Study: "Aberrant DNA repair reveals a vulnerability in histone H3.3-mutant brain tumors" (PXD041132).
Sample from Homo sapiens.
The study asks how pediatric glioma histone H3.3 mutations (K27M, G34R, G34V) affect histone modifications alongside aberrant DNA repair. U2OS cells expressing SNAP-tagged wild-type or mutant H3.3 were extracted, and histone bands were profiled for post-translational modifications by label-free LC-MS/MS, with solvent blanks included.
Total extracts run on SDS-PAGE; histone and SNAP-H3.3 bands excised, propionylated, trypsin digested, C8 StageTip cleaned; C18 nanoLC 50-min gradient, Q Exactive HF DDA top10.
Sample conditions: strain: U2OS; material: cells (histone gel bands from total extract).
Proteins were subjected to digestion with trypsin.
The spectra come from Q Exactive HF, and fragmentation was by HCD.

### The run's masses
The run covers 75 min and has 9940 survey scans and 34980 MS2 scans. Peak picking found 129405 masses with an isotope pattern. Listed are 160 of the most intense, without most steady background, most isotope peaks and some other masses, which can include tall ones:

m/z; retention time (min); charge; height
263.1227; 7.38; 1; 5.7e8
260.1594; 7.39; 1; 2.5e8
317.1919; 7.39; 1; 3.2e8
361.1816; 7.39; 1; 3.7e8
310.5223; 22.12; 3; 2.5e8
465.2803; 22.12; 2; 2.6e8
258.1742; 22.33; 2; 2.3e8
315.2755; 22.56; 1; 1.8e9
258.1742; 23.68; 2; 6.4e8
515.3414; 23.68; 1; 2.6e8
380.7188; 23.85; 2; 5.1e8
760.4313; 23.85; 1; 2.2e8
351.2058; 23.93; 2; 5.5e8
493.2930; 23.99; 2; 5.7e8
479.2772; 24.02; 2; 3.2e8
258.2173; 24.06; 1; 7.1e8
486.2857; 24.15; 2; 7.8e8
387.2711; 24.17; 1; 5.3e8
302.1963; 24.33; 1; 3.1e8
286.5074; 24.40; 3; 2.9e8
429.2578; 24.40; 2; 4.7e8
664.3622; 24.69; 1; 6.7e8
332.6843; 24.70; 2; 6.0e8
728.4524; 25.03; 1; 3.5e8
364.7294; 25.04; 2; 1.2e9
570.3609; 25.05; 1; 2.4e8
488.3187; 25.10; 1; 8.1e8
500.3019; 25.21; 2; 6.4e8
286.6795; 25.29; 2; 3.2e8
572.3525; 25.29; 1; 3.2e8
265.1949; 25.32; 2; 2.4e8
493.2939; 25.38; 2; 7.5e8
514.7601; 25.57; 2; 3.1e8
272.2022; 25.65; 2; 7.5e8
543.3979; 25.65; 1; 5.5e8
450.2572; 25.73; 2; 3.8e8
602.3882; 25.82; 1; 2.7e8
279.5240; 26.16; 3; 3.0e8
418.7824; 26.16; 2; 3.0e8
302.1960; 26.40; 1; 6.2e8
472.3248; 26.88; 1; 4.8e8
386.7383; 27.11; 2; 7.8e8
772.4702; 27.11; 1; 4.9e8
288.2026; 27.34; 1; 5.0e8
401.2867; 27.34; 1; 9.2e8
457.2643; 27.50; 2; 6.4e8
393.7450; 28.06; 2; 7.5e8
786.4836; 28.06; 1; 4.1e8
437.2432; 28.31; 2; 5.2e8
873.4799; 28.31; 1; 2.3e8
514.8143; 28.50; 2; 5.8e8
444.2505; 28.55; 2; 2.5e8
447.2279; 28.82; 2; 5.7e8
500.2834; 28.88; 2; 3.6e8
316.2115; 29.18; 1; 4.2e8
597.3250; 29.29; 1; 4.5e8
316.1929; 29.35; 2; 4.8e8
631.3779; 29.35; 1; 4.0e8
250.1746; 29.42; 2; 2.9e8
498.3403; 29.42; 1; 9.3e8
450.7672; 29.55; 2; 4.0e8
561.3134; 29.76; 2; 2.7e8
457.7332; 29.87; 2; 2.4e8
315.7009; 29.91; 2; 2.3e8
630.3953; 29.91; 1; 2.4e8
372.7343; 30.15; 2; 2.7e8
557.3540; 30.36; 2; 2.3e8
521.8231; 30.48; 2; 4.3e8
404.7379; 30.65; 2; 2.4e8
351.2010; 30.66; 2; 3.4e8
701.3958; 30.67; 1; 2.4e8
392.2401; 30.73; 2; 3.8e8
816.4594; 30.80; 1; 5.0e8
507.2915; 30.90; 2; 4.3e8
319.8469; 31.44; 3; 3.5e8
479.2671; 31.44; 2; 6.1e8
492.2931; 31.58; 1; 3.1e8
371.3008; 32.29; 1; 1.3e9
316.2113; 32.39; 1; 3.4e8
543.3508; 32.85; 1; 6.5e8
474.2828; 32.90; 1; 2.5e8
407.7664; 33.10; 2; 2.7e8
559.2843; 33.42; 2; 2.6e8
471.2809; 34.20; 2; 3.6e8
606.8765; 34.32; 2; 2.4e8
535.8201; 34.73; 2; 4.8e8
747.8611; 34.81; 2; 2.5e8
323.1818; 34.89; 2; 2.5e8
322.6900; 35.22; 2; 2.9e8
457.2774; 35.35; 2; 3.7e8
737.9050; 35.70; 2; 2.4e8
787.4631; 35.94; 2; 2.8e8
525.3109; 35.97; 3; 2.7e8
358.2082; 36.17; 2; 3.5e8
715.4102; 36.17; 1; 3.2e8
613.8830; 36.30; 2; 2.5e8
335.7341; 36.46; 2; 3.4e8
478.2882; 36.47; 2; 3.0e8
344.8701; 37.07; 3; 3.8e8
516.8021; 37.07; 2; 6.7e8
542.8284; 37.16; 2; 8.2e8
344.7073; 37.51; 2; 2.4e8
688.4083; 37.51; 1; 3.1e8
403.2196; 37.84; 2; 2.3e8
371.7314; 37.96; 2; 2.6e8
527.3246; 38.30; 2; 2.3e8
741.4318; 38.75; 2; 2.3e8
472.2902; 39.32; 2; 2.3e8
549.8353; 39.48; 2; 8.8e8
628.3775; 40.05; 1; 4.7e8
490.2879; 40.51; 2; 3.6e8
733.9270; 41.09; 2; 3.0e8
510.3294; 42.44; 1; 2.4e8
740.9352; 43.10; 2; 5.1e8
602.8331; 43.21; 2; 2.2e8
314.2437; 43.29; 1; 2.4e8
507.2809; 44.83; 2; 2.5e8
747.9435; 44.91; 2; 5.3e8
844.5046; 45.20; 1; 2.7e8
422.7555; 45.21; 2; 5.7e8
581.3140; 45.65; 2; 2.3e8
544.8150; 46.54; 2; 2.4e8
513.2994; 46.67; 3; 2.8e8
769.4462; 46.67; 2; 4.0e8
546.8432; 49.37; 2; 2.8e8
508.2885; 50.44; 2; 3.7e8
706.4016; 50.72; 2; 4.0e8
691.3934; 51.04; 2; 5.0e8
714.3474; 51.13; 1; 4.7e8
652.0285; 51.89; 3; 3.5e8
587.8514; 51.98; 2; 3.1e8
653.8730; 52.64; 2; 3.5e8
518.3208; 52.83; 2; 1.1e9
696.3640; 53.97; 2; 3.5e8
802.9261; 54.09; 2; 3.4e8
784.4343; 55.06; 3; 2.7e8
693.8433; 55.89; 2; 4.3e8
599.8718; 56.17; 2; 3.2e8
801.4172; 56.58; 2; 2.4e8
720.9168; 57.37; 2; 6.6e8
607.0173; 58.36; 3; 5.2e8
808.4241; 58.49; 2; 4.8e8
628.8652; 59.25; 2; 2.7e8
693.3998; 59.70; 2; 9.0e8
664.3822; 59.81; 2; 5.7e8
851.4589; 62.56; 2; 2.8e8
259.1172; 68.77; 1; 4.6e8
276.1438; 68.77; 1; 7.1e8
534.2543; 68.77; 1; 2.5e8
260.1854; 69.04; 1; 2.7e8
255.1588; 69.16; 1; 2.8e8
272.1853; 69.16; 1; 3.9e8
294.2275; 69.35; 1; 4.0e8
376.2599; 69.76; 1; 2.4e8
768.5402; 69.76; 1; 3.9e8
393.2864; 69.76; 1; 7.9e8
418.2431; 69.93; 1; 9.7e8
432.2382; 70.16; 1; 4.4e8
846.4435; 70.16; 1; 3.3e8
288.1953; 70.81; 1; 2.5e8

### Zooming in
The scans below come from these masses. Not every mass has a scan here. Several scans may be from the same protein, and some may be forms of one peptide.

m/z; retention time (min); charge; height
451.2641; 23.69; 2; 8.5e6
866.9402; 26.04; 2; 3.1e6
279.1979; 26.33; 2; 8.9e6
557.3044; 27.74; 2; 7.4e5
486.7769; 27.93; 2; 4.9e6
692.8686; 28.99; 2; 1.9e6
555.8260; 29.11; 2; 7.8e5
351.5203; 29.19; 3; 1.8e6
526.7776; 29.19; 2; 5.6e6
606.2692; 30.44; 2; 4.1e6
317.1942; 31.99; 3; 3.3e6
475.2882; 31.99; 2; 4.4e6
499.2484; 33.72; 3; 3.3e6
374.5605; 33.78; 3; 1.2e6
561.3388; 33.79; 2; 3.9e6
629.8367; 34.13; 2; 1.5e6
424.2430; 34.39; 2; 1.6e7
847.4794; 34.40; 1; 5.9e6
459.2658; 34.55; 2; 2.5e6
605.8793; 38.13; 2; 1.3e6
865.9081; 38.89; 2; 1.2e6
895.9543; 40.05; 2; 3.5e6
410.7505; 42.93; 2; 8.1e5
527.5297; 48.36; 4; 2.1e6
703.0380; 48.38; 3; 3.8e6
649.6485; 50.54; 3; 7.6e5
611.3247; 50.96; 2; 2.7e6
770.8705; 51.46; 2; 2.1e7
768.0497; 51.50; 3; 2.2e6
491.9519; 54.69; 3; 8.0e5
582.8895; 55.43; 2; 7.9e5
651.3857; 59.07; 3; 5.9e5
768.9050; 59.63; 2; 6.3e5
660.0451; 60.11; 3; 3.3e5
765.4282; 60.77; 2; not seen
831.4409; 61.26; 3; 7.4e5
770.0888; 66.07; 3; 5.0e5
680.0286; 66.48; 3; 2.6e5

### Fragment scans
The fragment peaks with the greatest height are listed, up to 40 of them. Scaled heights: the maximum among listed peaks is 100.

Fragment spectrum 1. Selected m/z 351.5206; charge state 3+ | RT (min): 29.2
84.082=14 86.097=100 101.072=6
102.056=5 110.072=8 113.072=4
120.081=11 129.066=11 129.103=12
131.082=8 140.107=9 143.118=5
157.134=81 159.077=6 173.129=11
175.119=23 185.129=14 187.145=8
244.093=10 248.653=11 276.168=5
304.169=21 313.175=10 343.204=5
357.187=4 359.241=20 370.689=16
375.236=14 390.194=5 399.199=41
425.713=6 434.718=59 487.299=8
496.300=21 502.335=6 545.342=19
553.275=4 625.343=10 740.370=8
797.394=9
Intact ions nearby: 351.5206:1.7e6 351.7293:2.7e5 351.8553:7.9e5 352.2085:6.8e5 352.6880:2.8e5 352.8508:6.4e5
Likeliest peptide: AIAGDEHK[Propionyl]R
Est. probability: 90%
Not ruled out: -
Protein: Serine/threonine-protein phosphatase 5 (PPP5C, P53041)
What each peak is: imm. L/I (86.097) | int. AG-CO (101.072) | imm. E (102.056) | imm. H (110.072) | int. AG (129.066) | a2+ (157.134) | y1+ (175.119) | b2+ (185.129) | int. AGD (244.093) | y3++ (248.653) | y4-H2O++ (304.169) | y4++ (313.175) | y2+ (359.241) | y5++ (370.689) | y6-H2O++ (390.194) | y6++ (399.199) | y7-H2O++ (425.713) | y7++ (434.718) | y3+ (496.300) | y4+ (625.343) | y5+ (740.370) | y6+ (797.394)

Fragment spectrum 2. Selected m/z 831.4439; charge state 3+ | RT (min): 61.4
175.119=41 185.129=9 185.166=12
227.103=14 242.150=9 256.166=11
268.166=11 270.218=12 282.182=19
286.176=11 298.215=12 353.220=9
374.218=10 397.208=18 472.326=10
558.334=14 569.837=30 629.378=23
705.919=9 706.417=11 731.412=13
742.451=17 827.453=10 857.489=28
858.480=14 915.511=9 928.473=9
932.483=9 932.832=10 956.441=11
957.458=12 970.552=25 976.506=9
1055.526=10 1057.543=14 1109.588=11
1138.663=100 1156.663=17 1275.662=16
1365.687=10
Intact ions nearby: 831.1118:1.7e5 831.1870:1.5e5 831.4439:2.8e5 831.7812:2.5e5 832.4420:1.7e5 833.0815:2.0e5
Likeliest peptide: GVPESLASGEGAGAGLPALDLAK[Propionyl]AQR isolated at M+1
Est. probability: 40%
Not ruled out: none of these (prob. 60%)
Protein: Putative hydrolase DDAH2 (DDAH2, O95865), if the peptide is right
What each peak is: y1+ (175.119) | int. LA (185.129) | int. PE (227.103) | int. AGL (242.150) | int. AK[Propionyl] (256.166) | int. GLP (268.166) | int. LPA (282.182) | y3+ (374.218) | int. PALD (397.208) | y4+ (558.334) | y10++ (569.837) | y5+ (629.378) | y6+ (742.451) | y7+ (857.489) | y8+ (970.552) | y10+ (1138.663)

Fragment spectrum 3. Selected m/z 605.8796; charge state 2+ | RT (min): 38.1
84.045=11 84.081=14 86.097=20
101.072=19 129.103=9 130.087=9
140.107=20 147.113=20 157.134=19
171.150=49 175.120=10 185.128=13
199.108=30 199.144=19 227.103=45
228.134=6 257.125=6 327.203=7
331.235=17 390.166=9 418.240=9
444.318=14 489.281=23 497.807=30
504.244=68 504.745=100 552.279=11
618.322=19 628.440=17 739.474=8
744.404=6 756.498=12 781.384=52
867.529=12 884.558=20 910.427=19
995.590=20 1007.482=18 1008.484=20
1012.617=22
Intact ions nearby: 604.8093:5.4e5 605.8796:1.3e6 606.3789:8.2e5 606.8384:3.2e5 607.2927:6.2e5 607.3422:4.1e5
Likeliest peptide: VVQQQK[Propionyl]LK[Propionyl]K
Est. probability: 90%
Not ruled out: -
Protein: Leydig cell tumor 10 kDa protein homolog (C19orf53, Q9UNZ5)
What each peak is: imm. Q-NH3 (84.045) | imm. K-NH3 (84.081) | imm. L/I (86.097) | imm. Q (101.072) | y1-H2O+ (129.103) | y1-NH3+ (130.087) | y1+ (147.113) | a2+ (171.150) | b2+ (199.144) | b3+ (327.203) | y2+ (331.235) | y3+ (444.318) | y4+ (628.440) | y5-NH3+ (739.474) | y5+ (756.498) | y6-NH3+ (867.529) | y6+ (884.558) | y7-NH3+ (995.590) | y7+ (1012.617)

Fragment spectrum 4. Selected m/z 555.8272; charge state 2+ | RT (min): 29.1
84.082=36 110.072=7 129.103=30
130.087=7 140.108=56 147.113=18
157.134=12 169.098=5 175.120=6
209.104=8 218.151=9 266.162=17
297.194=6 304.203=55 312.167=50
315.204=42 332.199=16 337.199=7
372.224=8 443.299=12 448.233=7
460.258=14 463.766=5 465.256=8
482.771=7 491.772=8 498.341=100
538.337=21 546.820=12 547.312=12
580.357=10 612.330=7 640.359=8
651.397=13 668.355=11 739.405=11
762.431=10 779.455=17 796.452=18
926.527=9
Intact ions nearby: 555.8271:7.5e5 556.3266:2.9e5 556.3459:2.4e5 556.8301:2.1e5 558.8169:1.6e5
Likeliest peptide: K[Propionyl]FQAHKPAK
Est. probability: 90%
Not ruled out: -
Protein: Leydig cell tumor 10 kDa protein homolog (C19orf53, Q9UNZ5)
What each peak is: imm. K-NH3 (84.082) | imm. H (110.072) | y1-H2O+ (129.103) | y1-NH3+ (130.087) | y1+ (147.113) | a1+ (157.134) | int. PA (169.098) | int. AH (209.104) | y2+ (218.151) | int. HK (266.162) | y3-H2O+ (297.194) | a2+ (304.203) | y3+ (315.204) | b2+ (332.199) | int. AHK (337.199) | y4+ (443.299) | b3+ (460.258) | y8++ (463.766) | int. QAHK (465.256) | b8++ (482.771) | prec-H2O++ (546.820) | prec-NH3++ (547.312) | y5+ (580.357) | a5+ (640.359) | y6+ (651.397) | b5+ (668.355) | y7-NH3+ (762.431) | y7+ (779.455) | b6+ (796.452) | y8+ (926.527)

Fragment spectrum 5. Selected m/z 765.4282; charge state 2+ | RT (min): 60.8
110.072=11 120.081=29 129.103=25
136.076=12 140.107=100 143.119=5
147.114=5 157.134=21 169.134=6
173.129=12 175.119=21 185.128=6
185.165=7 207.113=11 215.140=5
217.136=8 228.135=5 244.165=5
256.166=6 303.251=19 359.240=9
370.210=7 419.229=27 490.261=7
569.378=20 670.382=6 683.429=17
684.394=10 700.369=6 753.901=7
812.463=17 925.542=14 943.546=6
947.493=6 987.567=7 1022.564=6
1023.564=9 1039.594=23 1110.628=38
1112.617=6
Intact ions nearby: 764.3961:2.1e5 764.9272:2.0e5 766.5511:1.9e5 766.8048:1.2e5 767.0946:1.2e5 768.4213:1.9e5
Likeliest peptide: SFK[Propionyl]ANLENPIRLA isolated at M+1
Est. probability: 90%
Not ruled out: -
Protein: Pyruvate dehydrogenase protein X component, mitochondrial (PDHX, O00330)
What each peak is: imm. F (120.081) | y2-H2O+ (185.128) | a2+ (207.113) | y3+ (359.240) | int. K[Propionyl]AN (370.210) | b3+ (419.229) | y5+ (569.378) | b6-NH3+ (700.369) | y7+ (812.463) | y8+ (925.542) | y9-NH3+ (1022.564) | y9-NH3+ isotope (1023.564) | y9+ (1039.594) | y10+ (1110.628)

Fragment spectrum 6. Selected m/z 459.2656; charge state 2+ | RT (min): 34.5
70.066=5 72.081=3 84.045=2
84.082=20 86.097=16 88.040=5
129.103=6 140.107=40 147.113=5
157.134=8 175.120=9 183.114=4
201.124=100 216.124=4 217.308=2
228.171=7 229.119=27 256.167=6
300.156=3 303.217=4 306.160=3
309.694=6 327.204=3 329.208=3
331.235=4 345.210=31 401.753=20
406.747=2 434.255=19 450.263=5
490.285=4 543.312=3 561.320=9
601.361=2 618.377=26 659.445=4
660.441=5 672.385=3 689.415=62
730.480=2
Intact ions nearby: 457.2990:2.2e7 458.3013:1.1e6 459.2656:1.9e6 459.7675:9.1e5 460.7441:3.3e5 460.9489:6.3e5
Likeliest peptide: DLAK[Propionyl]MRK
Est. probability: 90%
Not ruled out: -
Protein: Histone acetyltransferase type B catalytic subunit (HAT1, O14929)
What each peak is: imm. K-NH3 (84.082) | imm. L/I (86.097) | a1+ (88.040) | y1-H2O+ (129.103) | y1+ (147.113) | a2+ (201.124) | int. AK[Propionyl]-CO (228.171) | b2+ (229.119) | int. AK[Propionyl] (256.167) | b3+ (300.156) | y2+ (303.217) | y4++ (309.694) | y5++ (345.210) | y6++ (401.753) | y3+ (434.255) | prec-H2O++ (450.263) | int. AK[Propionyl]MR (543.312) | y4+ (618.377) | y5-NH3+ (672.385) | y5+ (689.415)

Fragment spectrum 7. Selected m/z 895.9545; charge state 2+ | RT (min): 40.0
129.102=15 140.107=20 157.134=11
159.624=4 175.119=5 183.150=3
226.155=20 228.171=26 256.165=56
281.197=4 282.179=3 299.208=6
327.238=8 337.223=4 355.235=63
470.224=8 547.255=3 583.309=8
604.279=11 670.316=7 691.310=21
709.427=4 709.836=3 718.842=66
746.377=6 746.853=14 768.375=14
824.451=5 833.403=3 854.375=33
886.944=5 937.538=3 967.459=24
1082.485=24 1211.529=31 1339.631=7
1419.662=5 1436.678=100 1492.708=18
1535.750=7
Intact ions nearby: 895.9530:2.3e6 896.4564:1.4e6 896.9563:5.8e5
Likeliest peptide: K[Propionyl]AVPKEDIYSGGGGGGSR
Est. probability: 80%
Not ruled out: [Propionyl]-KAVPKEDIYSGGGGGGSR (prob. 5%)
Protein: Heterogeneous nuclear ribonucleoprotein A0 (HNRNPA0, Q13151)
What each peak is for the leading candidate: a1+ (157.134) | y1+ (175.119) | int. PK (226.155) | a2+ (228.171) | b2+ (256.165) | a3+ (327.238) | b3-H2O+ (337.223) | b3+ (355.235) | int. PKED (470.224) | y7+ (547.255) | int. PKEDI (583.309) | y8+ (604.279) | y14++ (670.316) | y9+ (691.310) | b6+ (709.427) | y15-H2O++ (709.836) | y15++ (718.842) | int. PKEDIY (746.377) | y16++ (768.375) | b7+ (824.451) | y10+ (854.375) | prec-H2O++ (886.944) | b8+ (937.538) | y11+ (967.459) | y12+ (1082.485) | y13+ (1211.529) | y14+ (1339.631) | y15-NH3+ (1419.662) | y15+ (1436.678) | y16+ (1535.750)

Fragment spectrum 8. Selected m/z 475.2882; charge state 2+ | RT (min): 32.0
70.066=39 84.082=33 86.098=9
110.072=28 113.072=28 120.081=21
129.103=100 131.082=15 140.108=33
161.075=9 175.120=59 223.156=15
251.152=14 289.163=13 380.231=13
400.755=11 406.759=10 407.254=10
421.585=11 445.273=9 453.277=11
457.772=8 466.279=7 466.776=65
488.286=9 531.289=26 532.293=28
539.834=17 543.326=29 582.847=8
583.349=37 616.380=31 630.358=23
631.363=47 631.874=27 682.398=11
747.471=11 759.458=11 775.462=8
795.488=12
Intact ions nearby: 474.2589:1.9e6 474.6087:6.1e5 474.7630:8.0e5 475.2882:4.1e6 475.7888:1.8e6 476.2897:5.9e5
Likeliest peptide: HLRPGTLR
Est. probability: 95%
Not ruled out: -
Protein: Nucleoside diphosphate kinase homolog 7 (NME7, Q9Y5B8)
What each peak is: imm. P (70.066) | imm. L/I (86.098) | imm. H (110.072) | y1+ (175.120) | a2+ (223.156) | b2+ (251.152) | y7++ (406.759) | b3+ (407.254) | prec-H2O++ (466.279) | prec-NH3++ (466.776) | y5+ (543.326) | y6-NH3+ (682.398) | a7+ (747.471) | b7+ (775.462) | y7-NH3+ (795.488)

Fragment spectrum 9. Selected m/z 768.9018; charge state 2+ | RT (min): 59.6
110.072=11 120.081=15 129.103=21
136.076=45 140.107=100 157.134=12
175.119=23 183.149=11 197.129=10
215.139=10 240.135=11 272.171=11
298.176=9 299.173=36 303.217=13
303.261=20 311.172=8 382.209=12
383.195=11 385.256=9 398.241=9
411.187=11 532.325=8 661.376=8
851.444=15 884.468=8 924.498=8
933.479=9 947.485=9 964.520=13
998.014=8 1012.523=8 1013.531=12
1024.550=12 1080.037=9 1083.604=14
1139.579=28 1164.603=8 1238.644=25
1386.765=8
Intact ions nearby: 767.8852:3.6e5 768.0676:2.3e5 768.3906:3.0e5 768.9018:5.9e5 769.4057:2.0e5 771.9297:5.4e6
Likeliest peptide: NK[Propionyl]VDTYVEFPLR
Est. probability: 90%
Not ruled out: -
Protein: Ubiquitin carboxyl-terminal hydrolase 3 (USP3, Q9Y6I4)
What each peak is: imm. F (120.081) | imm. Y (136.076) | y1+ (175.119) | b2+ (299.173) | y3+ (385.256) | b3+ (398.241) | y4+ (532.325) | y5+ (661.376) | y8+ (1024.550) | y9+ (1139.579) | y10+ (1238.644)

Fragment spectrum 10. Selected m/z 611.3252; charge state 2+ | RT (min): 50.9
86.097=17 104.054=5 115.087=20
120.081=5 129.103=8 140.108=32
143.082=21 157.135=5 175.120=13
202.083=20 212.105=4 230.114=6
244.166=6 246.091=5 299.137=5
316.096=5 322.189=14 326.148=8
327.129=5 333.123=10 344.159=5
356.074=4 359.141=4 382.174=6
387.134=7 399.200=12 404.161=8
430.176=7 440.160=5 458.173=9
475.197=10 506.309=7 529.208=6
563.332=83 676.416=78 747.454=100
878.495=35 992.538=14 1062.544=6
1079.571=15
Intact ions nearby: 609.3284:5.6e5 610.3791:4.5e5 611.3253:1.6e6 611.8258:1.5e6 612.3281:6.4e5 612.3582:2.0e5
Likeliest peptide: AASNMALGK[Propionyl]FR
Est. probability: 90%
Not ruled out: -
Protein: Serine/threonine-protein phosphatase 5 (PPP5C, P53041)
What each peak is: imm. L/I (86.097) | imm. M (104.054) | a2+ (115.087) | imm. F (120.081) | b2+ (143.082) | y1+ (175.120) | int. SN (202.083) | b3-H2O+ (212.105) | b3+ (230.114) | int. NM (246.091) | y2+ (322.189) | b4-H2O+ (326.148) | b4-NH3+ (327.129) | int. SNM (333.123) | b4+ (344.159) | int. ASNM (404.161) | b5-NH3+ (458.173) | b5+ (475.197) | y3+ (506.309) | b6-NH3+ (529.208) | y4+ (563.332) | y5+ (676.416) | y6+ (747.454) | y7+ (878.495) | y8+ (992.538) | y9-NH3+ (1062.544) | y9+ (1079.571)

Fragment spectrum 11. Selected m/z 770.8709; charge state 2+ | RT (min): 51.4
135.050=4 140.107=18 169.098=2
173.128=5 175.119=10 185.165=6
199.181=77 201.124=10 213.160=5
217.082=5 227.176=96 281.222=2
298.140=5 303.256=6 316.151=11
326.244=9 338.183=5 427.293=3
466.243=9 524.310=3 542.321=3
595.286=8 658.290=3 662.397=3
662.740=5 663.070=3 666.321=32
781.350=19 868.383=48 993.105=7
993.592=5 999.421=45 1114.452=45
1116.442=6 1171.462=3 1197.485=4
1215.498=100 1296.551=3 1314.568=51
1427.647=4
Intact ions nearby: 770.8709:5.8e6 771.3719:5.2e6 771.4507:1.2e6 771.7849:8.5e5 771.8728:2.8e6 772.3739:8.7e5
Likeliest peptide: LLVTDMSDAEQYR
Est. probability: 99%
Not ruled out: -
Protein: Histone acetyltransferase type B catalytic subunit (HAT1, O14929)
What each peak is: int. VT-CO (173.128) | y1+ (175.119) | int. LV-CO (185.165) | a2+ (199.181) | int. VT (201.124) | int. LV (213.160) | int. TD (217.082) | b2+ (227.176) | int. VTD-H2O (298.140) | int. VTD (316.151) | b3+ (326.244) | y2+ (338.183) | b4+ (427.293) | y3+ (466.243) | b5-H2O+ (524.310) | b5+ (542.321) | y4+ (595.286) | y5+ (666.321) | y6+ (781.350) | y7+ (868.383) | y8+ (999.421) | y9+ (1114.452) | y10-H2O+ (1197.485) | y10+ (1215.498) | y11-H2O+ (1296.551) | y11+ (1314.568) | y12+ (1427.647)

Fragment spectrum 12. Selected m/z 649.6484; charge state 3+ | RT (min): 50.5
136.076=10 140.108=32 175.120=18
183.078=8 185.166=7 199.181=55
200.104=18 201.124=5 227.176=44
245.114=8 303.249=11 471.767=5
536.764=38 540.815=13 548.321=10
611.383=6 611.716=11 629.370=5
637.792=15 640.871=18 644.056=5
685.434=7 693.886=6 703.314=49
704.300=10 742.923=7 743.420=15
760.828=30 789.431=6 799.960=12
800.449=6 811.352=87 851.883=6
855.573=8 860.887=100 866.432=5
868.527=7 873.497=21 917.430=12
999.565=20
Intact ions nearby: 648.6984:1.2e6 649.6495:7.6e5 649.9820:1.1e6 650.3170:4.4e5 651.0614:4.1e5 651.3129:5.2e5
Likeliest peptide: LLVTDMSDAEQYRSYR
Est. probability: 99%
Not ruled out: -
Protein: Histone acetyltransferase type B catalytic subunit (HAT1, O14929)
What each peak is: imm. Y (136.076) | y1+ (175.120) | a2+ (199.181) | int. VT (201.124) | b2+ (227.176) | y8++ (536.764) | y10++ (637.792) | y11++ (703.314) | y12++ (760.828) | y13++ (811.352) | y14-H2O++ (851.883) | y14++ (860.887) | y15++ (917.430)

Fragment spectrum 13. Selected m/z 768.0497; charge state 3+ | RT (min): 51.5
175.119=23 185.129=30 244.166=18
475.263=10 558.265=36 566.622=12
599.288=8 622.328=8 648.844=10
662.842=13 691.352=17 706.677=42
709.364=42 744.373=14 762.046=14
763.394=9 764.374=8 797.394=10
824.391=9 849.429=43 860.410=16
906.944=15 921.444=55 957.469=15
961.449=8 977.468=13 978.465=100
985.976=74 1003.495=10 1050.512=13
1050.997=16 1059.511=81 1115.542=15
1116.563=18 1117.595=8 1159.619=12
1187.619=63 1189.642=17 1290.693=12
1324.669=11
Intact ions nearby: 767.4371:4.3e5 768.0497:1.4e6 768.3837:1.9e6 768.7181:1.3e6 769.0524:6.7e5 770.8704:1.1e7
Likeliest peptide: ALFGTDGIRNAAHGPDSFASAAR
Est. probability: 99%
Not ruled out: -
Protein: Nucleoside diphosphate kinase homolog 7 (NME7, Q9Y5B8)
What each peak is: y1+ (175.119) | b2+ (185.129) | y5+ (475.263) | y11++ (558.265) | y6+ (622.328) | b13++ (662.842) | b14++ (691.352) | y21+++ (706.677) | y7+ (709.364) | y22+++ (744.373) | prec-H2O+++ (762.046) | y15++ (764.374) | b16++ (797.394) | y8+ (824.391) | y17++ (849.429) | y18++ (906.944) | y9+ (921.444) | y19++ (957.469) | y20-NH3++ (977.468) | y10+ (978.465) | y20++ (985.976) | y21-H2O++ (1050.512) | y21-NH3++ (1050.997) | y21++ (1059.511) | a12+ (1159.619) | b12+ (1187.619) | b13+ (1324.669)

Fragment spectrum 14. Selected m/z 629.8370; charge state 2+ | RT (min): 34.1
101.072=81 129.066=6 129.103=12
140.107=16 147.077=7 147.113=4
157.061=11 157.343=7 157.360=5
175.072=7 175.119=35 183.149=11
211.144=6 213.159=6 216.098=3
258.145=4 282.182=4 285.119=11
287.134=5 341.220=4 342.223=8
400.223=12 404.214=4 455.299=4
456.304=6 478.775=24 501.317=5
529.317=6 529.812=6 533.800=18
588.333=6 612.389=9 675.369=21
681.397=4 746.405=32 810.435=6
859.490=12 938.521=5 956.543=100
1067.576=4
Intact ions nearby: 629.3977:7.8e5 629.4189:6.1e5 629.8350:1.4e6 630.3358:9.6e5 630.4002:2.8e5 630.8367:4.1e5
Likeliest peptide: SSQPLASK[Propionyl]QEK
Est. probability: 90%
Not ruled out: -
Protein: High mobility group protein HMG-I/HMG-Y (HMGA1, P17096)
What each peak is: imm. Q (101.072) | y1-H2O+ (129.103) | a2+ (147.077) | y1+ (147.113) | b2-H2O+ (157.061) | b2+ (175.072) | int. PL-CO (183.149) | int. PL (211.144) | int. SQ (216.098) | y2-H2O+ (258.145) | int. PLA (282.182) | b3-H2O+ (285.119) | int. SK[Propionyl]Q (400.223) | y3+ (404.214) | y8++ (478.775) | y9-H2O++ (533.800) | y4+ (588.333) | y5+ (675.369) | int. PLASK[Propionyl]Q (681.397) | y6+ (746.405) | y7+ (859.490) | y8+ (956.543) | y9-NH3+ (1067.576)

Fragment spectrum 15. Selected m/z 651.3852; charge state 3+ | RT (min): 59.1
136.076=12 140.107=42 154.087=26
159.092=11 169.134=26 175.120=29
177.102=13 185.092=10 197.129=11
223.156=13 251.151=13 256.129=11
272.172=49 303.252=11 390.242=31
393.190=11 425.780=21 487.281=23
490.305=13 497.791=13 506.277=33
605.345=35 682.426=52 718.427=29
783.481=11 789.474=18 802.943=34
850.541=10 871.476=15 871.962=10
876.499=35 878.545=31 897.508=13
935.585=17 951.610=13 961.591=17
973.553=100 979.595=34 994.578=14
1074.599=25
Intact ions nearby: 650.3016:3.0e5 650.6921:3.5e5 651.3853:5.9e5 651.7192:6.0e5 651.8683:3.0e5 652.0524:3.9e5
Likeliest peptide: VLRK[Propionyl]EPVTPSALVLMSR
Est. probability: 90%
Not ruled out: -
Protein: Aurora kinase B (AURKB, Q96GD4)
What each peak is: int. PV-CO (169.134) | y1+ (175.120) | int. PS (185.092) | int. PV (197.129) | int. PSA (256.129) | b6++ (390.242) | y3+ (393.190) | y9++ (487.281) | b8++ (490.305) | y4+ (506.277) | y5+ (605.345) | b5+ (682.426) | y6+ (718.427) | y7+ (789.474) | y8+ (876.499) | b7+ (878.545) | b8-H2O+ (961.591) | y9+ (973.553) | b8+ (979.595) | y10+ (1074.599)

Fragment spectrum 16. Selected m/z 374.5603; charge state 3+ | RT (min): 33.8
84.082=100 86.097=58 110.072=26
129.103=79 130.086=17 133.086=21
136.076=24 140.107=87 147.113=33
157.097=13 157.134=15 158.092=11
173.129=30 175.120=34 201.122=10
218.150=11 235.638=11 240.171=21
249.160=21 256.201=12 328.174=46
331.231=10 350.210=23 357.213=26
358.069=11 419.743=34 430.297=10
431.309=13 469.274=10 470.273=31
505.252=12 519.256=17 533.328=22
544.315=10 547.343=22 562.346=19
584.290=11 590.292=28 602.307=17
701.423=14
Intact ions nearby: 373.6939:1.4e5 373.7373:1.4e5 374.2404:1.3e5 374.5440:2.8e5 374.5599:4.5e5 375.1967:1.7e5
Likeliest peptide: K[Propionyl]VHAEK[Propionyl]VAK
Est. probability: 85%
Not ruled out: none of these (prob. 15%)
Protein: Alpha- and gamma-adaptin-binding protein p34 (AAGAB, Q6PD74)
What each peak is: imm. K-NH3 (84.082) | imm. H (110.072) | y1-H2O+ (129.103) | y1-NH3+ (130.086) | y1+ (147.113) | a1+ (157.134) | y2-NH3+ (201.122) | y2+ (218.150) | a2+ (256.201) | y7++ (419.743) | y8++ (469.274) | y6+ (701.423)

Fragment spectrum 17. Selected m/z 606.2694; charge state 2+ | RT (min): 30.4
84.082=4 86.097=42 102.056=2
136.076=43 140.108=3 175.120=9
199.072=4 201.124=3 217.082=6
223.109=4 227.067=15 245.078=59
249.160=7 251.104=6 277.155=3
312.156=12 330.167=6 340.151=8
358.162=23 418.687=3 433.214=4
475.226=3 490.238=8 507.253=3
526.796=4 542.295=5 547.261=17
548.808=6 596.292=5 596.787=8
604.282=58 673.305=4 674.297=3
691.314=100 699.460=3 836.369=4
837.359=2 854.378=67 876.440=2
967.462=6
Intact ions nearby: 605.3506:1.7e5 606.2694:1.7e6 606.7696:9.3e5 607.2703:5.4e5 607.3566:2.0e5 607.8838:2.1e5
Likeliest peptide: EDIYSGGGGGGSR
Est. probability: 99%
Not ruled out: -
Protein: Heterogeneous nuclear ribonucleoprotein A0 (HNRNPA0, Q13151)
What each peak is: imm. L/I (86.097) | a1+ (102.056) | imm. Y (136.076) | y1+ (175.120) | a2+ (217.082) | int. YS-CO (223.109) | b2-H2O+ (227.067) | b2+ (245.078) | int. IY-CO (249.160) | int. YS (251.104) | int. IY (277.155) | a3+ (330.167) | b3-H2O+ (340.151) | b3+ (358.162) | y10-H2O++ (418.687) | y5+ (433.214) | y11-H2O++ (475.226) | y6+ (490.238) | y7+ (547.261) | y8+ (604.282) | y9-H2O+ (673.305) | y9+ (691.314) | y10-H2O+ (836.369) | y10-NH3+ (837.359) | y10+ (854.378) | y11+ (967.462)

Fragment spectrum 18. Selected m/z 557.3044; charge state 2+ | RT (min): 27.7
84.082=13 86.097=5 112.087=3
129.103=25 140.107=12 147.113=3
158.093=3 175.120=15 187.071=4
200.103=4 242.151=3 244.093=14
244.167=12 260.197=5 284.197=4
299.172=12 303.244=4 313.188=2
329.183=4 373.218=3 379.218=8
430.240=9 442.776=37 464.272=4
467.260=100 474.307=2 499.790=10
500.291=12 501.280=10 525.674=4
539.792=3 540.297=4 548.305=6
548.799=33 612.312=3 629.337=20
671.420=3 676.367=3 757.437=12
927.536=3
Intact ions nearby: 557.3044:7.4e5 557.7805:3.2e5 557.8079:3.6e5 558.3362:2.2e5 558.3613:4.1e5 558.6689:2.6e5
Likeliest peptide: DAGLKQAPASR
Est. probability: 99%
Not ruled out: -
Protein: Septin-9 (SEPTIN9, Q9UHD8)
What each peak is: imm. K-NH3 (84.082) | imm. L/I (86.097) | imm. R-NH3 (112.087) | y1-NH3+ (158.093) | y1+ (175.120) | b2+ (187.071) | int. QA (200.103) | int. AGL (242.151) | b3+ (244.093) | y7++ (379.218) | y4+ (430.240) | y9++ (464.272) | b5-H2O+ (467.260) | y10++ (499.790) | y5+ (501.280) | prec-H2O++ (548.305) | y6-NH3+ (612.312) | y6+ (629.337) | y7+ (757.437) | y9+ (927.536)

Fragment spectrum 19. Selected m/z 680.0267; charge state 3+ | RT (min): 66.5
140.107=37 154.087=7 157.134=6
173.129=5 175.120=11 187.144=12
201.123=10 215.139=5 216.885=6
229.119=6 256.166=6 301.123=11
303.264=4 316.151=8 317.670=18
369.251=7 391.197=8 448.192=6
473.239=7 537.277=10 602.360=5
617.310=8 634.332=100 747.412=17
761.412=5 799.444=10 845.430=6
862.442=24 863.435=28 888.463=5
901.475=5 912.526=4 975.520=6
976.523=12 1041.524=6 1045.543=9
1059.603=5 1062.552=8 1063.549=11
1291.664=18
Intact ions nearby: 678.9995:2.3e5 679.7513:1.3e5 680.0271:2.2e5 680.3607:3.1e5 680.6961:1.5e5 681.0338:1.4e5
Likeliest peptide: KFDPFLDLSLDIPSQFR
Est. probability: 99%
Not ruled out: -
Protein: Ubiquitin carboxyl-terminal hydrolase 3 (USP3, Q9Y6I4)
What each peak is: int. LS-CO (173.129) | y1+ (175.120) | int. LS (201.123) | int. LD (229.119) | int. DLS (316.151) | y5++ (317.670) | b3+ (391.197) | int. DPFL (473.239) | y4+ (537.277) | b5-H2O+ (617.310) | y5+ (634.332) | y6+ (747.412) | b7-H2O+ (845.430) | y7+ (862.442) | b7+ (863.435) | y8+ (975.520) | b8+ (976.523) | b9-H2O+ (1045.543) | y9+ (1062.552) | b9+ (1063.549) | b11+ (1291.664)

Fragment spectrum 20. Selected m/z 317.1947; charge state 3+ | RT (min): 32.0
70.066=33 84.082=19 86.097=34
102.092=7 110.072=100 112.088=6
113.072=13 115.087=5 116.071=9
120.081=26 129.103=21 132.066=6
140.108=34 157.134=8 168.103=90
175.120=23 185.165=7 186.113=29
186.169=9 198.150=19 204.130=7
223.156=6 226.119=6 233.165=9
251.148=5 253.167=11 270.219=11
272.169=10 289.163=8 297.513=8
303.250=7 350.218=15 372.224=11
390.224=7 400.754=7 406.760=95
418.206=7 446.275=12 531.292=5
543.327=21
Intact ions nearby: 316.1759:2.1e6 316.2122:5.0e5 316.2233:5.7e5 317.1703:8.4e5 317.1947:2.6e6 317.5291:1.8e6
The same neutral mass as scan 8, in a different charge state and at about the same time. Recurring here: scan 8's b2+, y1+, y5+ and y7++.
Likeliest peptide: HLRPGTLR
Est. probability: 99%
Not ruled out: -
Protein: Nucleoside diphosphate kinase homolog 7 (NME7, Q9Y5B8)
What each peak is: imm. P (70.066) | imm. L/I (86.097) | imm. H (110.072) | imm. R-NH3 (112.088) | y1+ (175.120) | b3++ (204.130) | a2+ (223.156) | b2+ (251.148) | y5++ (272.169) | y6++ (350.218) | y3-NH3+ (372.224) | b3-NH3+ (390.224) | y7++ (406.760) | y4+ (446.275) | y5+ (543.327)

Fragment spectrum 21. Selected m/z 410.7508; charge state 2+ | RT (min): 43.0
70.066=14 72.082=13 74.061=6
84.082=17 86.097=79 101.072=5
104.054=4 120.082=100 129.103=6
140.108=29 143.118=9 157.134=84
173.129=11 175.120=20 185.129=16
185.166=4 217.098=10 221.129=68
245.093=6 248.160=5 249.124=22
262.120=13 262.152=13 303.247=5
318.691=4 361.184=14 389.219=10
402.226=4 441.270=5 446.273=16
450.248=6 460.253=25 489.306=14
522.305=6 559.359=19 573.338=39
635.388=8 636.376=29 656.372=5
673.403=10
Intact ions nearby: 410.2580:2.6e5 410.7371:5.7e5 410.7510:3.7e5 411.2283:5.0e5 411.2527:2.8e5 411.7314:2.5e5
Likeliest peptide: AIFGK[Propionyl]TK
Est. probability: 85%
Not ruled out: none of these (prob. 15%)
Protein: Nucleoside diphosphate kinase homolog 7 (NME7, Q9Y5B8)
What each peak is: imm. T (74.061) | imm. K-NH3 (84.082) | imm. L/I (86.097) | imm. F (120.082) | y1-H2O+ (129.103) | a2+ (157.134) | b2+ (185.129) | y2+ (248.160) | y5++ (318.691) | b4+ (389.219) | y4+ (489.306) | b5+ (573.338) | y5+ (636.376) | b6-H2O+ (656.372)

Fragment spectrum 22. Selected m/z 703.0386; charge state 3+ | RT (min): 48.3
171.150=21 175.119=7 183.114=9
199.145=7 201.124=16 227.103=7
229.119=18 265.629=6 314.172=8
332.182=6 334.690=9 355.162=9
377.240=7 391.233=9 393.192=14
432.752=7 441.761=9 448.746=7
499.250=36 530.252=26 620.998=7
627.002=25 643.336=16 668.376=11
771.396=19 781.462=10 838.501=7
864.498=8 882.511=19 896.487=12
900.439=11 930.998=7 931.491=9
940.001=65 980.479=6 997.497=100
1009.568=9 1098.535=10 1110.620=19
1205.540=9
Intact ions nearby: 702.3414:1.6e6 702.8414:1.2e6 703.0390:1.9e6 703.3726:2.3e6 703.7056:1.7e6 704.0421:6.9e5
Likeliest peptide: IDPTREK[Propionyl]LTPEQLHSMR
Est. probability: 85%
Not ruled out: none of these (prob. 15%)
Protein: Cytochrome c oxidase assembly factor 3 homolog, mitochondrial (COA3, Q9Y2R0)
What each peak is: y1+ (175.119) | a2+ (201.124) | int. PE (227.103) | b2+ (229.119) | y4++ (265.629) | int. EK[Propionyl] (314.172) | int. PEQ (355.162) | y3+ (393.192) | b7++ (448.746) | y8++ (499.250) | y4+ (530.252) | y15+++ (627.002) | y5+ (643.336) | int. PTREK[Propionyl] (668.376) | y6+ (771.396) | int. PTREK[Propionyl]L (781.462) | b7+ (896.487) | y7+ (900.439) | y15-H2O++ (930.998) | y15-NH3++ (931.491) | y15++ (940.001) | y8+ (997.497) | b8+ (1009.568) | y9+ (1098.535) | b9+ (1110.620)

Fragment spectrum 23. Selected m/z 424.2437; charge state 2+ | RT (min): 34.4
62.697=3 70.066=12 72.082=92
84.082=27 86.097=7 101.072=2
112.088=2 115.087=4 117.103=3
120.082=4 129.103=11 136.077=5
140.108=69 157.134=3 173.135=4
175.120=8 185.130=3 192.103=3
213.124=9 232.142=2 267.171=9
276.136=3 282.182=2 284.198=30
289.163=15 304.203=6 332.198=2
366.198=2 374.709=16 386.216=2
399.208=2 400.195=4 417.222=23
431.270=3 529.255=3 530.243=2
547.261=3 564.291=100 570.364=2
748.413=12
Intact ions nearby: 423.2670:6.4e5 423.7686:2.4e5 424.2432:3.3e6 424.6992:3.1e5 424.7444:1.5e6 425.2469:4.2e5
Likeliest peptide: VK[Propionyl]FQGGR
Est. probability: 90%
Not ruled out: -
Protein: U6 snRNA-associated Sm-like protein LSm7 (LSM7, Q9UK45)
What each peak is: imm. V (72.082) | imm. Q (101.072) | imm. R-NH3 (112.088) | imm. F (120.082) | y1+ (175.120) | y2+ (232.142) | b2-NH3+ (267.171) | int. FQ (276.136) | b2+ (284.198) | y3+ (289.163) | int. K[Propionyl]F-CO (304.203) | int. K[Propionyl]F (332.198) | y6-NH3++ (366.198) | y6++ (374.709) | y4-NH3+ (400.195) | y4+ (417.222) | b3+ (431.270) | y5-NH3+ (547.261) | y5+ (564.291) | y6+ (748.413)

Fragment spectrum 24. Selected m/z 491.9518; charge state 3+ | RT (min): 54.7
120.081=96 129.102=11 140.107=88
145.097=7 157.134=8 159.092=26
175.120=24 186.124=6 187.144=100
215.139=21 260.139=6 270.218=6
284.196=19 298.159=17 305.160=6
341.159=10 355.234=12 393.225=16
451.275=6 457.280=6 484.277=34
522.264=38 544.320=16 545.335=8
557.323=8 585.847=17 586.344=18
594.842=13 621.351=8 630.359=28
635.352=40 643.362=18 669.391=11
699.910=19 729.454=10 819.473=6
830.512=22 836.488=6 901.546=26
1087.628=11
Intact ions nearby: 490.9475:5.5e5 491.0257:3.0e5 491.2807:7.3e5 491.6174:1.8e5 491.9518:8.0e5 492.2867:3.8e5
Likeliest peptide: TLATWATK[Propionyl]ELRK
Est. probability: 90%
Not ruled out: -
Protein: Importin subunit beta-1 (KPNB1, Q14974)
What each peak is: y1-H2O+ (129.102) | imm. W (159.092) | a2+ (187.144) | b2+ (215.139) | y7++ (451.275) | y8++ (544.320) | y4+ (545.335) | y9++ (594.842) | y10-H2O++ (621.351) | y10++ (630.359) | y5+ (729.454) | y6+ (830.512) | y7+ (901.546) | y8+ (1087.628)

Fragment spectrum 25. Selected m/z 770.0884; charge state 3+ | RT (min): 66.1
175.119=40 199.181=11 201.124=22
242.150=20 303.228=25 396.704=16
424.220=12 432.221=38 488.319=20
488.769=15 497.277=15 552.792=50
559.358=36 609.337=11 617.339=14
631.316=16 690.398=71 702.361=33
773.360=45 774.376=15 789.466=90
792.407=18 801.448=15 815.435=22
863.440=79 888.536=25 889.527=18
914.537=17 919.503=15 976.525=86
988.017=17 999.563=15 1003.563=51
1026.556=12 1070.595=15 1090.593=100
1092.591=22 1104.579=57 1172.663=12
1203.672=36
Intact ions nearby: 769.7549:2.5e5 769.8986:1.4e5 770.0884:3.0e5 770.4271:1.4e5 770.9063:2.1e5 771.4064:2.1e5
Likeliest peptide: [Propionyl]-KVQHQDALQISDVVMASLLR isolated at M+1
Est. probability: 40%
Not ruled out: K[Propionyl]VQHQDALQISDVVMASLLR isolated at M+1 (prob. 35%); none of these (prob. 25%)
Protein: Importin subunit beta-1 (KPNB1, Q14974), if the peptide is right
What each peak is for the leading candidate: y1+ (175.119) | int. IS (201.124) | int. LQ (242.150) | b6++ (396.704) | b7++ (432.221) | y4+ (488.319) | b8++ (488.769) | b9++ (552.792) | y5+ (559.358) | b10++ (609.337) | y6+ (690.398) | y7+ (789.466) | b6+ (792.407) | b7+ (863.440) | y8+ (888.536) | b8+ (976.525) | y9+ (1003.563) | y10+ (1090.593) | b9+ (1104.579) | y11+ (1203.672)

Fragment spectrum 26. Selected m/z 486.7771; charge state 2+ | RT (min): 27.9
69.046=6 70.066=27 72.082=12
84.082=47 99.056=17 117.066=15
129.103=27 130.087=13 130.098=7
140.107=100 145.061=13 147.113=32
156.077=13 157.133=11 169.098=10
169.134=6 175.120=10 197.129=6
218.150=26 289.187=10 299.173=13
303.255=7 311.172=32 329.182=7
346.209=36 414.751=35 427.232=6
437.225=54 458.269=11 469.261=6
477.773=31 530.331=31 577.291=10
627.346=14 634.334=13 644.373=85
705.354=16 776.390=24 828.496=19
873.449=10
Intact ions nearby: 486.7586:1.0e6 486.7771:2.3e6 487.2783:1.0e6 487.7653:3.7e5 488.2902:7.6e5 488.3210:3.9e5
Likeliest peptide: GSK[Propionyl]NK[Propionyl]GAAK
Est. probability: 90%
Not ruled out: -
Protein: High mobility group protein HMG-I/HMG-Y (HMGA1, P17096)
What each peak is: imm. K-NH3 (84.082) | a2+ (117.066) | y1-H2O+ (129.103) | y1-NH3+ (130.087) | b2+ (145.061) | y1+ (147.113) | y2+ (218.150) | y3+ (289.187) | int. K[Propionyl]N (299.173) | b3-H2O+ (311.172) | b3+ (329.182) | y4+ (346.209) | y7++ (414.751) | int. NK[Propionyl]GA (427.232) | y8++ (458.269) | prec-H2O++ (477.773) | y5+ (530.331) | b5+ (627.346) | y6+ (644.373) | y7+ (828.496)

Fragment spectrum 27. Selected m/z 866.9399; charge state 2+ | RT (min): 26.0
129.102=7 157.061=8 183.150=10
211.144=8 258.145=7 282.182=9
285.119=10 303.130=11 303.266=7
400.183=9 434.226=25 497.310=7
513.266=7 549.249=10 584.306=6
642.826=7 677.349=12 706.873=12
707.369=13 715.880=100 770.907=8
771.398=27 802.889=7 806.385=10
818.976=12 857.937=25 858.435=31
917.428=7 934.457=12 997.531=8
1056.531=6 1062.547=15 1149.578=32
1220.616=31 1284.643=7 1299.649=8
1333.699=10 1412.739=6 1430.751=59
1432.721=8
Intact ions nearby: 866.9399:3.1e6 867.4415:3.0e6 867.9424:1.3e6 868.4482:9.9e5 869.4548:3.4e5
Relative to scan 14, the neutral mass is about 474.21 Da heavier. Shifted by that mass: that scan's y4+ to 1062.547 (y9+ here), y5+ to 1149.578 (y10+ here), y6+ to 1220.616 (y11+ here), y7+ to 1333.699 (y12+ here), y8+ to 1430.751 (y13+ here).
Likeliest peptide: SSQPLASKQEKDGTEK
Est. probability: 99%
Not ruled out: -
Protein: High mobility group protein HMG-I/HMG-Y (HMGA1, P17096)
What each peak is: y1-H2O+ (129.102) | b2-H2O+ (157.061) | int. PL-CO (183.150) | int. PL (211.144) | y2-H2O+ (258.145) | int. PLA (282.182) | b3-H2O+ (285.119) | b3+ (303.130) | b4+ (400.183) | y4+ (434.226) | int. PLASK (497.310) | b5+ (513.266) | y5+ (549.249) | b6+ (584.306) | y6+ (677.349) | y13-H2O++ (706.873) | y13-NH3++ (707.369) | y13++ (715.880) | y14-H2O++ (770.907) | y14-NH3++ (771.398) | y7+ (806.385) | prec-H2O++ (857.937) | prec-NH3++ (858.435) | y8-NH3+ (917.428) | y8+ (934.457) | b10+ (1056.531) | y9+ (1062.547) | y10+ (1149.578) | y11+ (1220.616) | b12+ (1299.649) | y12+ (1333.699) | y13-H2O+ (1412.739) | y13+ (1430.751)

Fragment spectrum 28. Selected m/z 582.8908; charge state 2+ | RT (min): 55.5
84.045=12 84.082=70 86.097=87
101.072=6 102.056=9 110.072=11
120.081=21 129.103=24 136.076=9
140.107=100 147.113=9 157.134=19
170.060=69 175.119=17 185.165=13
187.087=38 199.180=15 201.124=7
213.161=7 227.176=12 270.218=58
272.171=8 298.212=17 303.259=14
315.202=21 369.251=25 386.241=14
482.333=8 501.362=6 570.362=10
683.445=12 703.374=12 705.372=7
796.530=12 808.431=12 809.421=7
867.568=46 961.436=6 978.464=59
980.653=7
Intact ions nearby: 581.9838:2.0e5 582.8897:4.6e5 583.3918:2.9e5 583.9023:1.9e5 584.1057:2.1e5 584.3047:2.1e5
Likeliest peptide: K[Propionyl]LALLK[Propionyl]APAK
Est. probability: 90%
Not ruled out: -
Protein: Leydig cell tumor 10 kDa protein homolog (C19orf53, Q9UNZ5)
What each peak is: imm. K-NH3 (84.082) | imm. L/I (86.097) | y1-H2O+ (129.103) | y1+ (147.113) | a1+ (157.134) | y2-NH3+ (201.124) | a2+ (270.218) | b2+ (298.212) | y3+ (315.202) | b3+ (369.251) | y4+ (386.241) | b4+ (482.333) | y5+ (570.362) | y6+ (683.445) | y7+ (796.530) | y8+ (867.568) | y9+ (980.653)

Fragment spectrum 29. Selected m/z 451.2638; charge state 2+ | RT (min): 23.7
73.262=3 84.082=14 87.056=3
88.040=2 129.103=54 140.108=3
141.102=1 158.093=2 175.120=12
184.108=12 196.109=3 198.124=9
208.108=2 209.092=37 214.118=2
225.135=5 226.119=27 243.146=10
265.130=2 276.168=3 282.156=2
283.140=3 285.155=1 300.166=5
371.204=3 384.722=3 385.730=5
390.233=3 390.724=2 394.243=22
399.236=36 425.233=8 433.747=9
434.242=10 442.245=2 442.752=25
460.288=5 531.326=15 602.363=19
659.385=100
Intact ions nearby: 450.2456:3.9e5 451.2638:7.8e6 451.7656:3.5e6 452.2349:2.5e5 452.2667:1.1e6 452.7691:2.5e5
Likeliest peptide: NKGAAK[Propionyl]TR
Est. probability: 90%
Not ruled out: -
Protein: High mobility group protein HMG-I/HMG-Y (HMGA1, P17096)
What each peak is: imm. K-NH3 (84.082) | a1+ (87.056) | y1-NH3+ (158.093) | y1+ (175.120) | b2-H2O+ (225.135) | b2-NH3+ (226.119) | b2+ (243.146) | y2+ (276.168) | b3-H2O+ (282.156) | b3-NH3+ (283.140) | b3+ (300.166) | b4+ (371.204) | y7-NH3++ (385.730) | y7++ (394.243) | b5+ (442.245) | prec-NH3++ (442.752) | y3+ (460.288) | y4+ (531.326) | y5+ (602.363) | y6+ (659.385)

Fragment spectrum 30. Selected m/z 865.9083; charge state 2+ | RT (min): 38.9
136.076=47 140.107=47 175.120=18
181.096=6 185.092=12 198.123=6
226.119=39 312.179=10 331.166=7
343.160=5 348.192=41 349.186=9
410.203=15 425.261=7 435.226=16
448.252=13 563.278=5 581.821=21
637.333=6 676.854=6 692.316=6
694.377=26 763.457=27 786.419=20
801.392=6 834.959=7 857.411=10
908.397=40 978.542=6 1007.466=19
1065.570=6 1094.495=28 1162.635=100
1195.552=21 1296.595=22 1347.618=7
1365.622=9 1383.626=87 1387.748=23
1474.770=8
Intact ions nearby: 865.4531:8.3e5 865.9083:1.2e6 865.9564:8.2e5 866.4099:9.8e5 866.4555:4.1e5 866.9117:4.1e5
Likeliest peptide: YK[Propionyl]STTSVSEEDVSSR
Est. probability: 90%
Not ruled out: -
Protein: PRKC apoptosis WT1 regulator protein (PAWR, Q96IZ0)
What each peak is: imm. Y (136.076) | y1+ (175.120) | b2-NH3+ (331.166) | b2+ (348.192) | y3+ (349.186) | b3+ (435.226) | y4+ (448.252) | y5+ (563.278) | y6+ (692.316) | y8+ (908.397) | y9+ (1007.466) | y10+ (1094.495) | y11+ (1195.552) | y12+ (1296.595) | y13+ (1383.626)

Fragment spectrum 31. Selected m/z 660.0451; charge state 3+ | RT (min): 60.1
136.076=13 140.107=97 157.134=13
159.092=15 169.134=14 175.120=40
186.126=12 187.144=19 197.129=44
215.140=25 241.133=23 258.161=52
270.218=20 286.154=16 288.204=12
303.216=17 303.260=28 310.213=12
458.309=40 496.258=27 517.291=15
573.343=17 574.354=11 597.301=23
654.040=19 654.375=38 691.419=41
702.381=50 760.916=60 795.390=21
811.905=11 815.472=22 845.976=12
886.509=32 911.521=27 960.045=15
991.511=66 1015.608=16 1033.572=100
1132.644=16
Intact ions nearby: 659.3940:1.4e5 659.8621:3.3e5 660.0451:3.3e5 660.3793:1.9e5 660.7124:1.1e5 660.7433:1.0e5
Likeliest peptide: RPEVDGVRK[Propionyl]ALQDLGLR
Est. probability: 35%
Not ruled out: none of these (prob. 65%)
Protein: Putative hydrolase DDAH2 (DDAH2, O95865), if the peptide is right
What each peak is: y1+ (175.120) | y2+ (288.204) | y4+ (458.309) | y5+ (573.343) | b5+ (597.301) | prec-H2O+++ (654.040) | prec-NH3+++ (654.375) | y12++ (691.419) | b13++ (760.916) | b15++ (845.976) | y16++ (911.521)

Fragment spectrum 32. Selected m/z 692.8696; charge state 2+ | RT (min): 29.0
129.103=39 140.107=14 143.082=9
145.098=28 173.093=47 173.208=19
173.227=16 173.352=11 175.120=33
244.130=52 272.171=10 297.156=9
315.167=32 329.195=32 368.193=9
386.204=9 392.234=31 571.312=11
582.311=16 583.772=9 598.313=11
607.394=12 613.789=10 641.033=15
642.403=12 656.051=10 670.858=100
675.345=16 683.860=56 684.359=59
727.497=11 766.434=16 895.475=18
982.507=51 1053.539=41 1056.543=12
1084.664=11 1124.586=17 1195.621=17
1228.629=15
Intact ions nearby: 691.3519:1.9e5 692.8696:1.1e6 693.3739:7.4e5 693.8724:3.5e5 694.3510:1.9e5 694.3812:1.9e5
Likeliest peptide: TAAAASEK[Propionyl]NRGPR
Est. probability: 90%
Not ruled out: -
Protein: Leydig cell tumor 10 kDa protein homolog (C19orf53, Q9UNZ5)
What each peak is: int. AA (143.082) | a2+ (145.098) | b2+ (173.093) | y1+ (175.120) | b3+ (244.130) | y2+ (272.171) | b4-H2O+ (297.156) | b4+ (315.167) | y3+ (329.195) | b5-H2O+ (368.193) | b5+ (386.204) | y6++ (392.234) | y10++ (571.312) | y5-NH3+ (582.311) | y11-NH3++ (598.313) | prec-H2O++ (683.860) | prec-NH3++ (684.359) | y6-NH3+ (766.434) | y7-NH3+ (895.475) | y8-NH3+ (982.507) | y9-NH3+ (1053.539) | b10+ (1056.543) | y10-NH3+ (1124.586) | y11-NH3+ (1195.621)

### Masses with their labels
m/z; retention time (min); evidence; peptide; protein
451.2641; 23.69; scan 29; NKGAAK[Propionyl]TR; HMGA1
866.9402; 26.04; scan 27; SSQPLASKQEKDGTEK; HMGA1
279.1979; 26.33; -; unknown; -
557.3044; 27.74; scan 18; DAGLKQAPASR; SEPTIN9
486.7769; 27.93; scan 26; GSK[Propionyl]NK[Propionyl]GAAK; HMGA1
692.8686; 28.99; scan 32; TAAAASEK[Propionyl]NRGPR; C19orf53
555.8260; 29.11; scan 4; K[Propionyl]FQAHKPAK; C19orf53
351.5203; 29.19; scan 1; AIAGDEHK[Propionyl]R; PPP5C
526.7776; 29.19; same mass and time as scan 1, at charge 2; AIAGDEHK[Propionyl]R; PPP5C
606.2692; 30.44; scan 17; EDIYSGGGGGGSR; HNRNPA0
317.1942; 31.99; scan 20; HLRPGTLR; NME7
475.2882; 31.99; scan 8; HLRPGTLR; NME7
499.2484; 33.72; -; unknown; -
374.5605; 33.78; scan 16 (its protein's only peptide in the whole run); K[Propionyl]VHAEK[Propionyl]VAK; AAGAB (rests on one peptide)
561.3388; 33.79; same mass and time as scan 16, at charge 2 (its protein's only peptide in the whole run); K[Propionyl]VHAEK[Propionyl]VAK; AAGAB (rests on one peptide)
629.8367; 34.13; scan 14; SSQPLASK[Propionyl]QEK; HMGA1
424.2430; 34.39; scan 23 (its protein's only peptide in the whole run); VK[Propionyl]FQGGR; LSM7 (rests on one peptide)
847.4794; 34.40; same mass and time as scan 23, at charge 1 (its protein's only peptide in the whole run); VK[Propionyl]FQGGR; LSM7 (rests on one peptide)
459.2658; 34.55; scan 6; DLAK[Propionyl]MRK; HAT1
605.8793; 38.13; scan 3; VVQQQK[Propionyl]LK[Propionyl]K; C19orf53
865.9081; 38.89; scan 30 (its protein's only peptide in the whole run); YK[Propionyl]STTSVSEEDVSSR; PAWR (rests on one peptide)
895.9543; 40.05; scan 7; K[Propionyl]AVPKEDIYSGGGGGGSR (site uncertain); HNRNPA0
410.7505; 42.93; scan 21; AIFGK[Propionyl]TK; NME7
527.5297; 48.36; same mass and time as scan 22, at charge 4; IDPTREK[Propionyl]LTPEQLHSMR; COA3
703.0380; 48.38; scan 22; IDPTREK[Propionyl]LTPEQLHSMR; COA3
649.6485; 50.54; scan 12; LLVTDMSDAEQYRSYR; HAT1
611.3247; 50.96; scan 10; AASNMALGK[Propionyl]FR; PPP5C
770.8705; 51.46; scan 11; LLVTDMSDAEQYR; HAT1
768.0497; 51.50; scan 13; ALFGTDGIRNAAHGPDSFASAAR; NME7
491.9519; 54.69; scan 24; TLATWATK[Propionyl]ELRK; KPNB1
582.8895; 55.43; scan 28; K[Propionyl]LALLK[Propionyl]APAK; C19orf53
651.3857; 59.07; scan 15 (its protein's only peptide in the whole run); VLRK[Propionyl]EPVTPSALVLMSR; AURKB (rests on one peptide)
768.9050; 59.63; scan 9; NK[Propionyl]VDTYVEFPLR; USP3
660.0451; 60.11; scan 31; RPEVDGVRK[Propionyl]ALQDLGLR (only a guess); DDAH2, if the peptide is right
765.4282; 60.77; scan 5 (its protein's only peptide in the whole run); SFK[Propionyl]ANLENPIRLA isolated at M+1; PDHX (rests on one peptide)
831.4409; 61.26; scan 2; GVPESLASGEGAGAGLPALDLAK[Propionyl]AQR isolated at M+1 (only a guess); DDAH2, if the peptide is right
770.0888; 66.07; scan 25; [Propionyl]-KVQHQDALQISDVVMASLLR isolated at M+1 (only a guess); KPNB1, if the peptide is right
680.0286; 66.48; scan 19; KFDPFLDLSLDIPSQFR; USP3

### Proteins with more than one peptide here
- Scans 1 and 10: 2 peptides of Serine/threonine-protein phosphatase 5 (PPP5C, P53041). These scans cover residues 103-113 and 151-159 of its 499 residues.
- Scans 3, 4, 28 and 32: 4 peptides of Leydig cell tumor 10 kDa protein homolog (C19orf53, Q9UNZ5). These scans cover residues 7-15, 18-30, 43-51 and 76-85 of its 99 residues.
- Scans 6, 11 and 12: 3 peptides of Histone acetyltransferase type B catalytic subunit (HAT1, O14929). These scans cover residues 337-352 and 369-375 of its 419 residues.
- Scans 7 and 17: 2 peptides of Heterogeneous nuclear ribonucleoprotein A0 (HNRNPA0, Q13151). These scans cover residues 172-189 of its 305 residues.
- Scans 8, 13, 20 and 21: 3 peptides of Nucleoside diphosphate kinase homolog 7 (NME7, Q9Y5B8). These scans cover residues 194-216 and 335-349 of its 376 residues.
- Scans 9 and 19: 2 peptides of Ubiquitin carboxyl-terminal hydrolase 3 (USP3, Q9Y6I4). These scans cover residues 333-349 and 422-433 of its 520 residues.
- Scans 14, 26, 27 and 29: 4 peptides of High mobility group protein HMG-I/HMG-Y (HMGA1, P17096). These scans cover residues 8-23 and 63-73 of its 107 residues.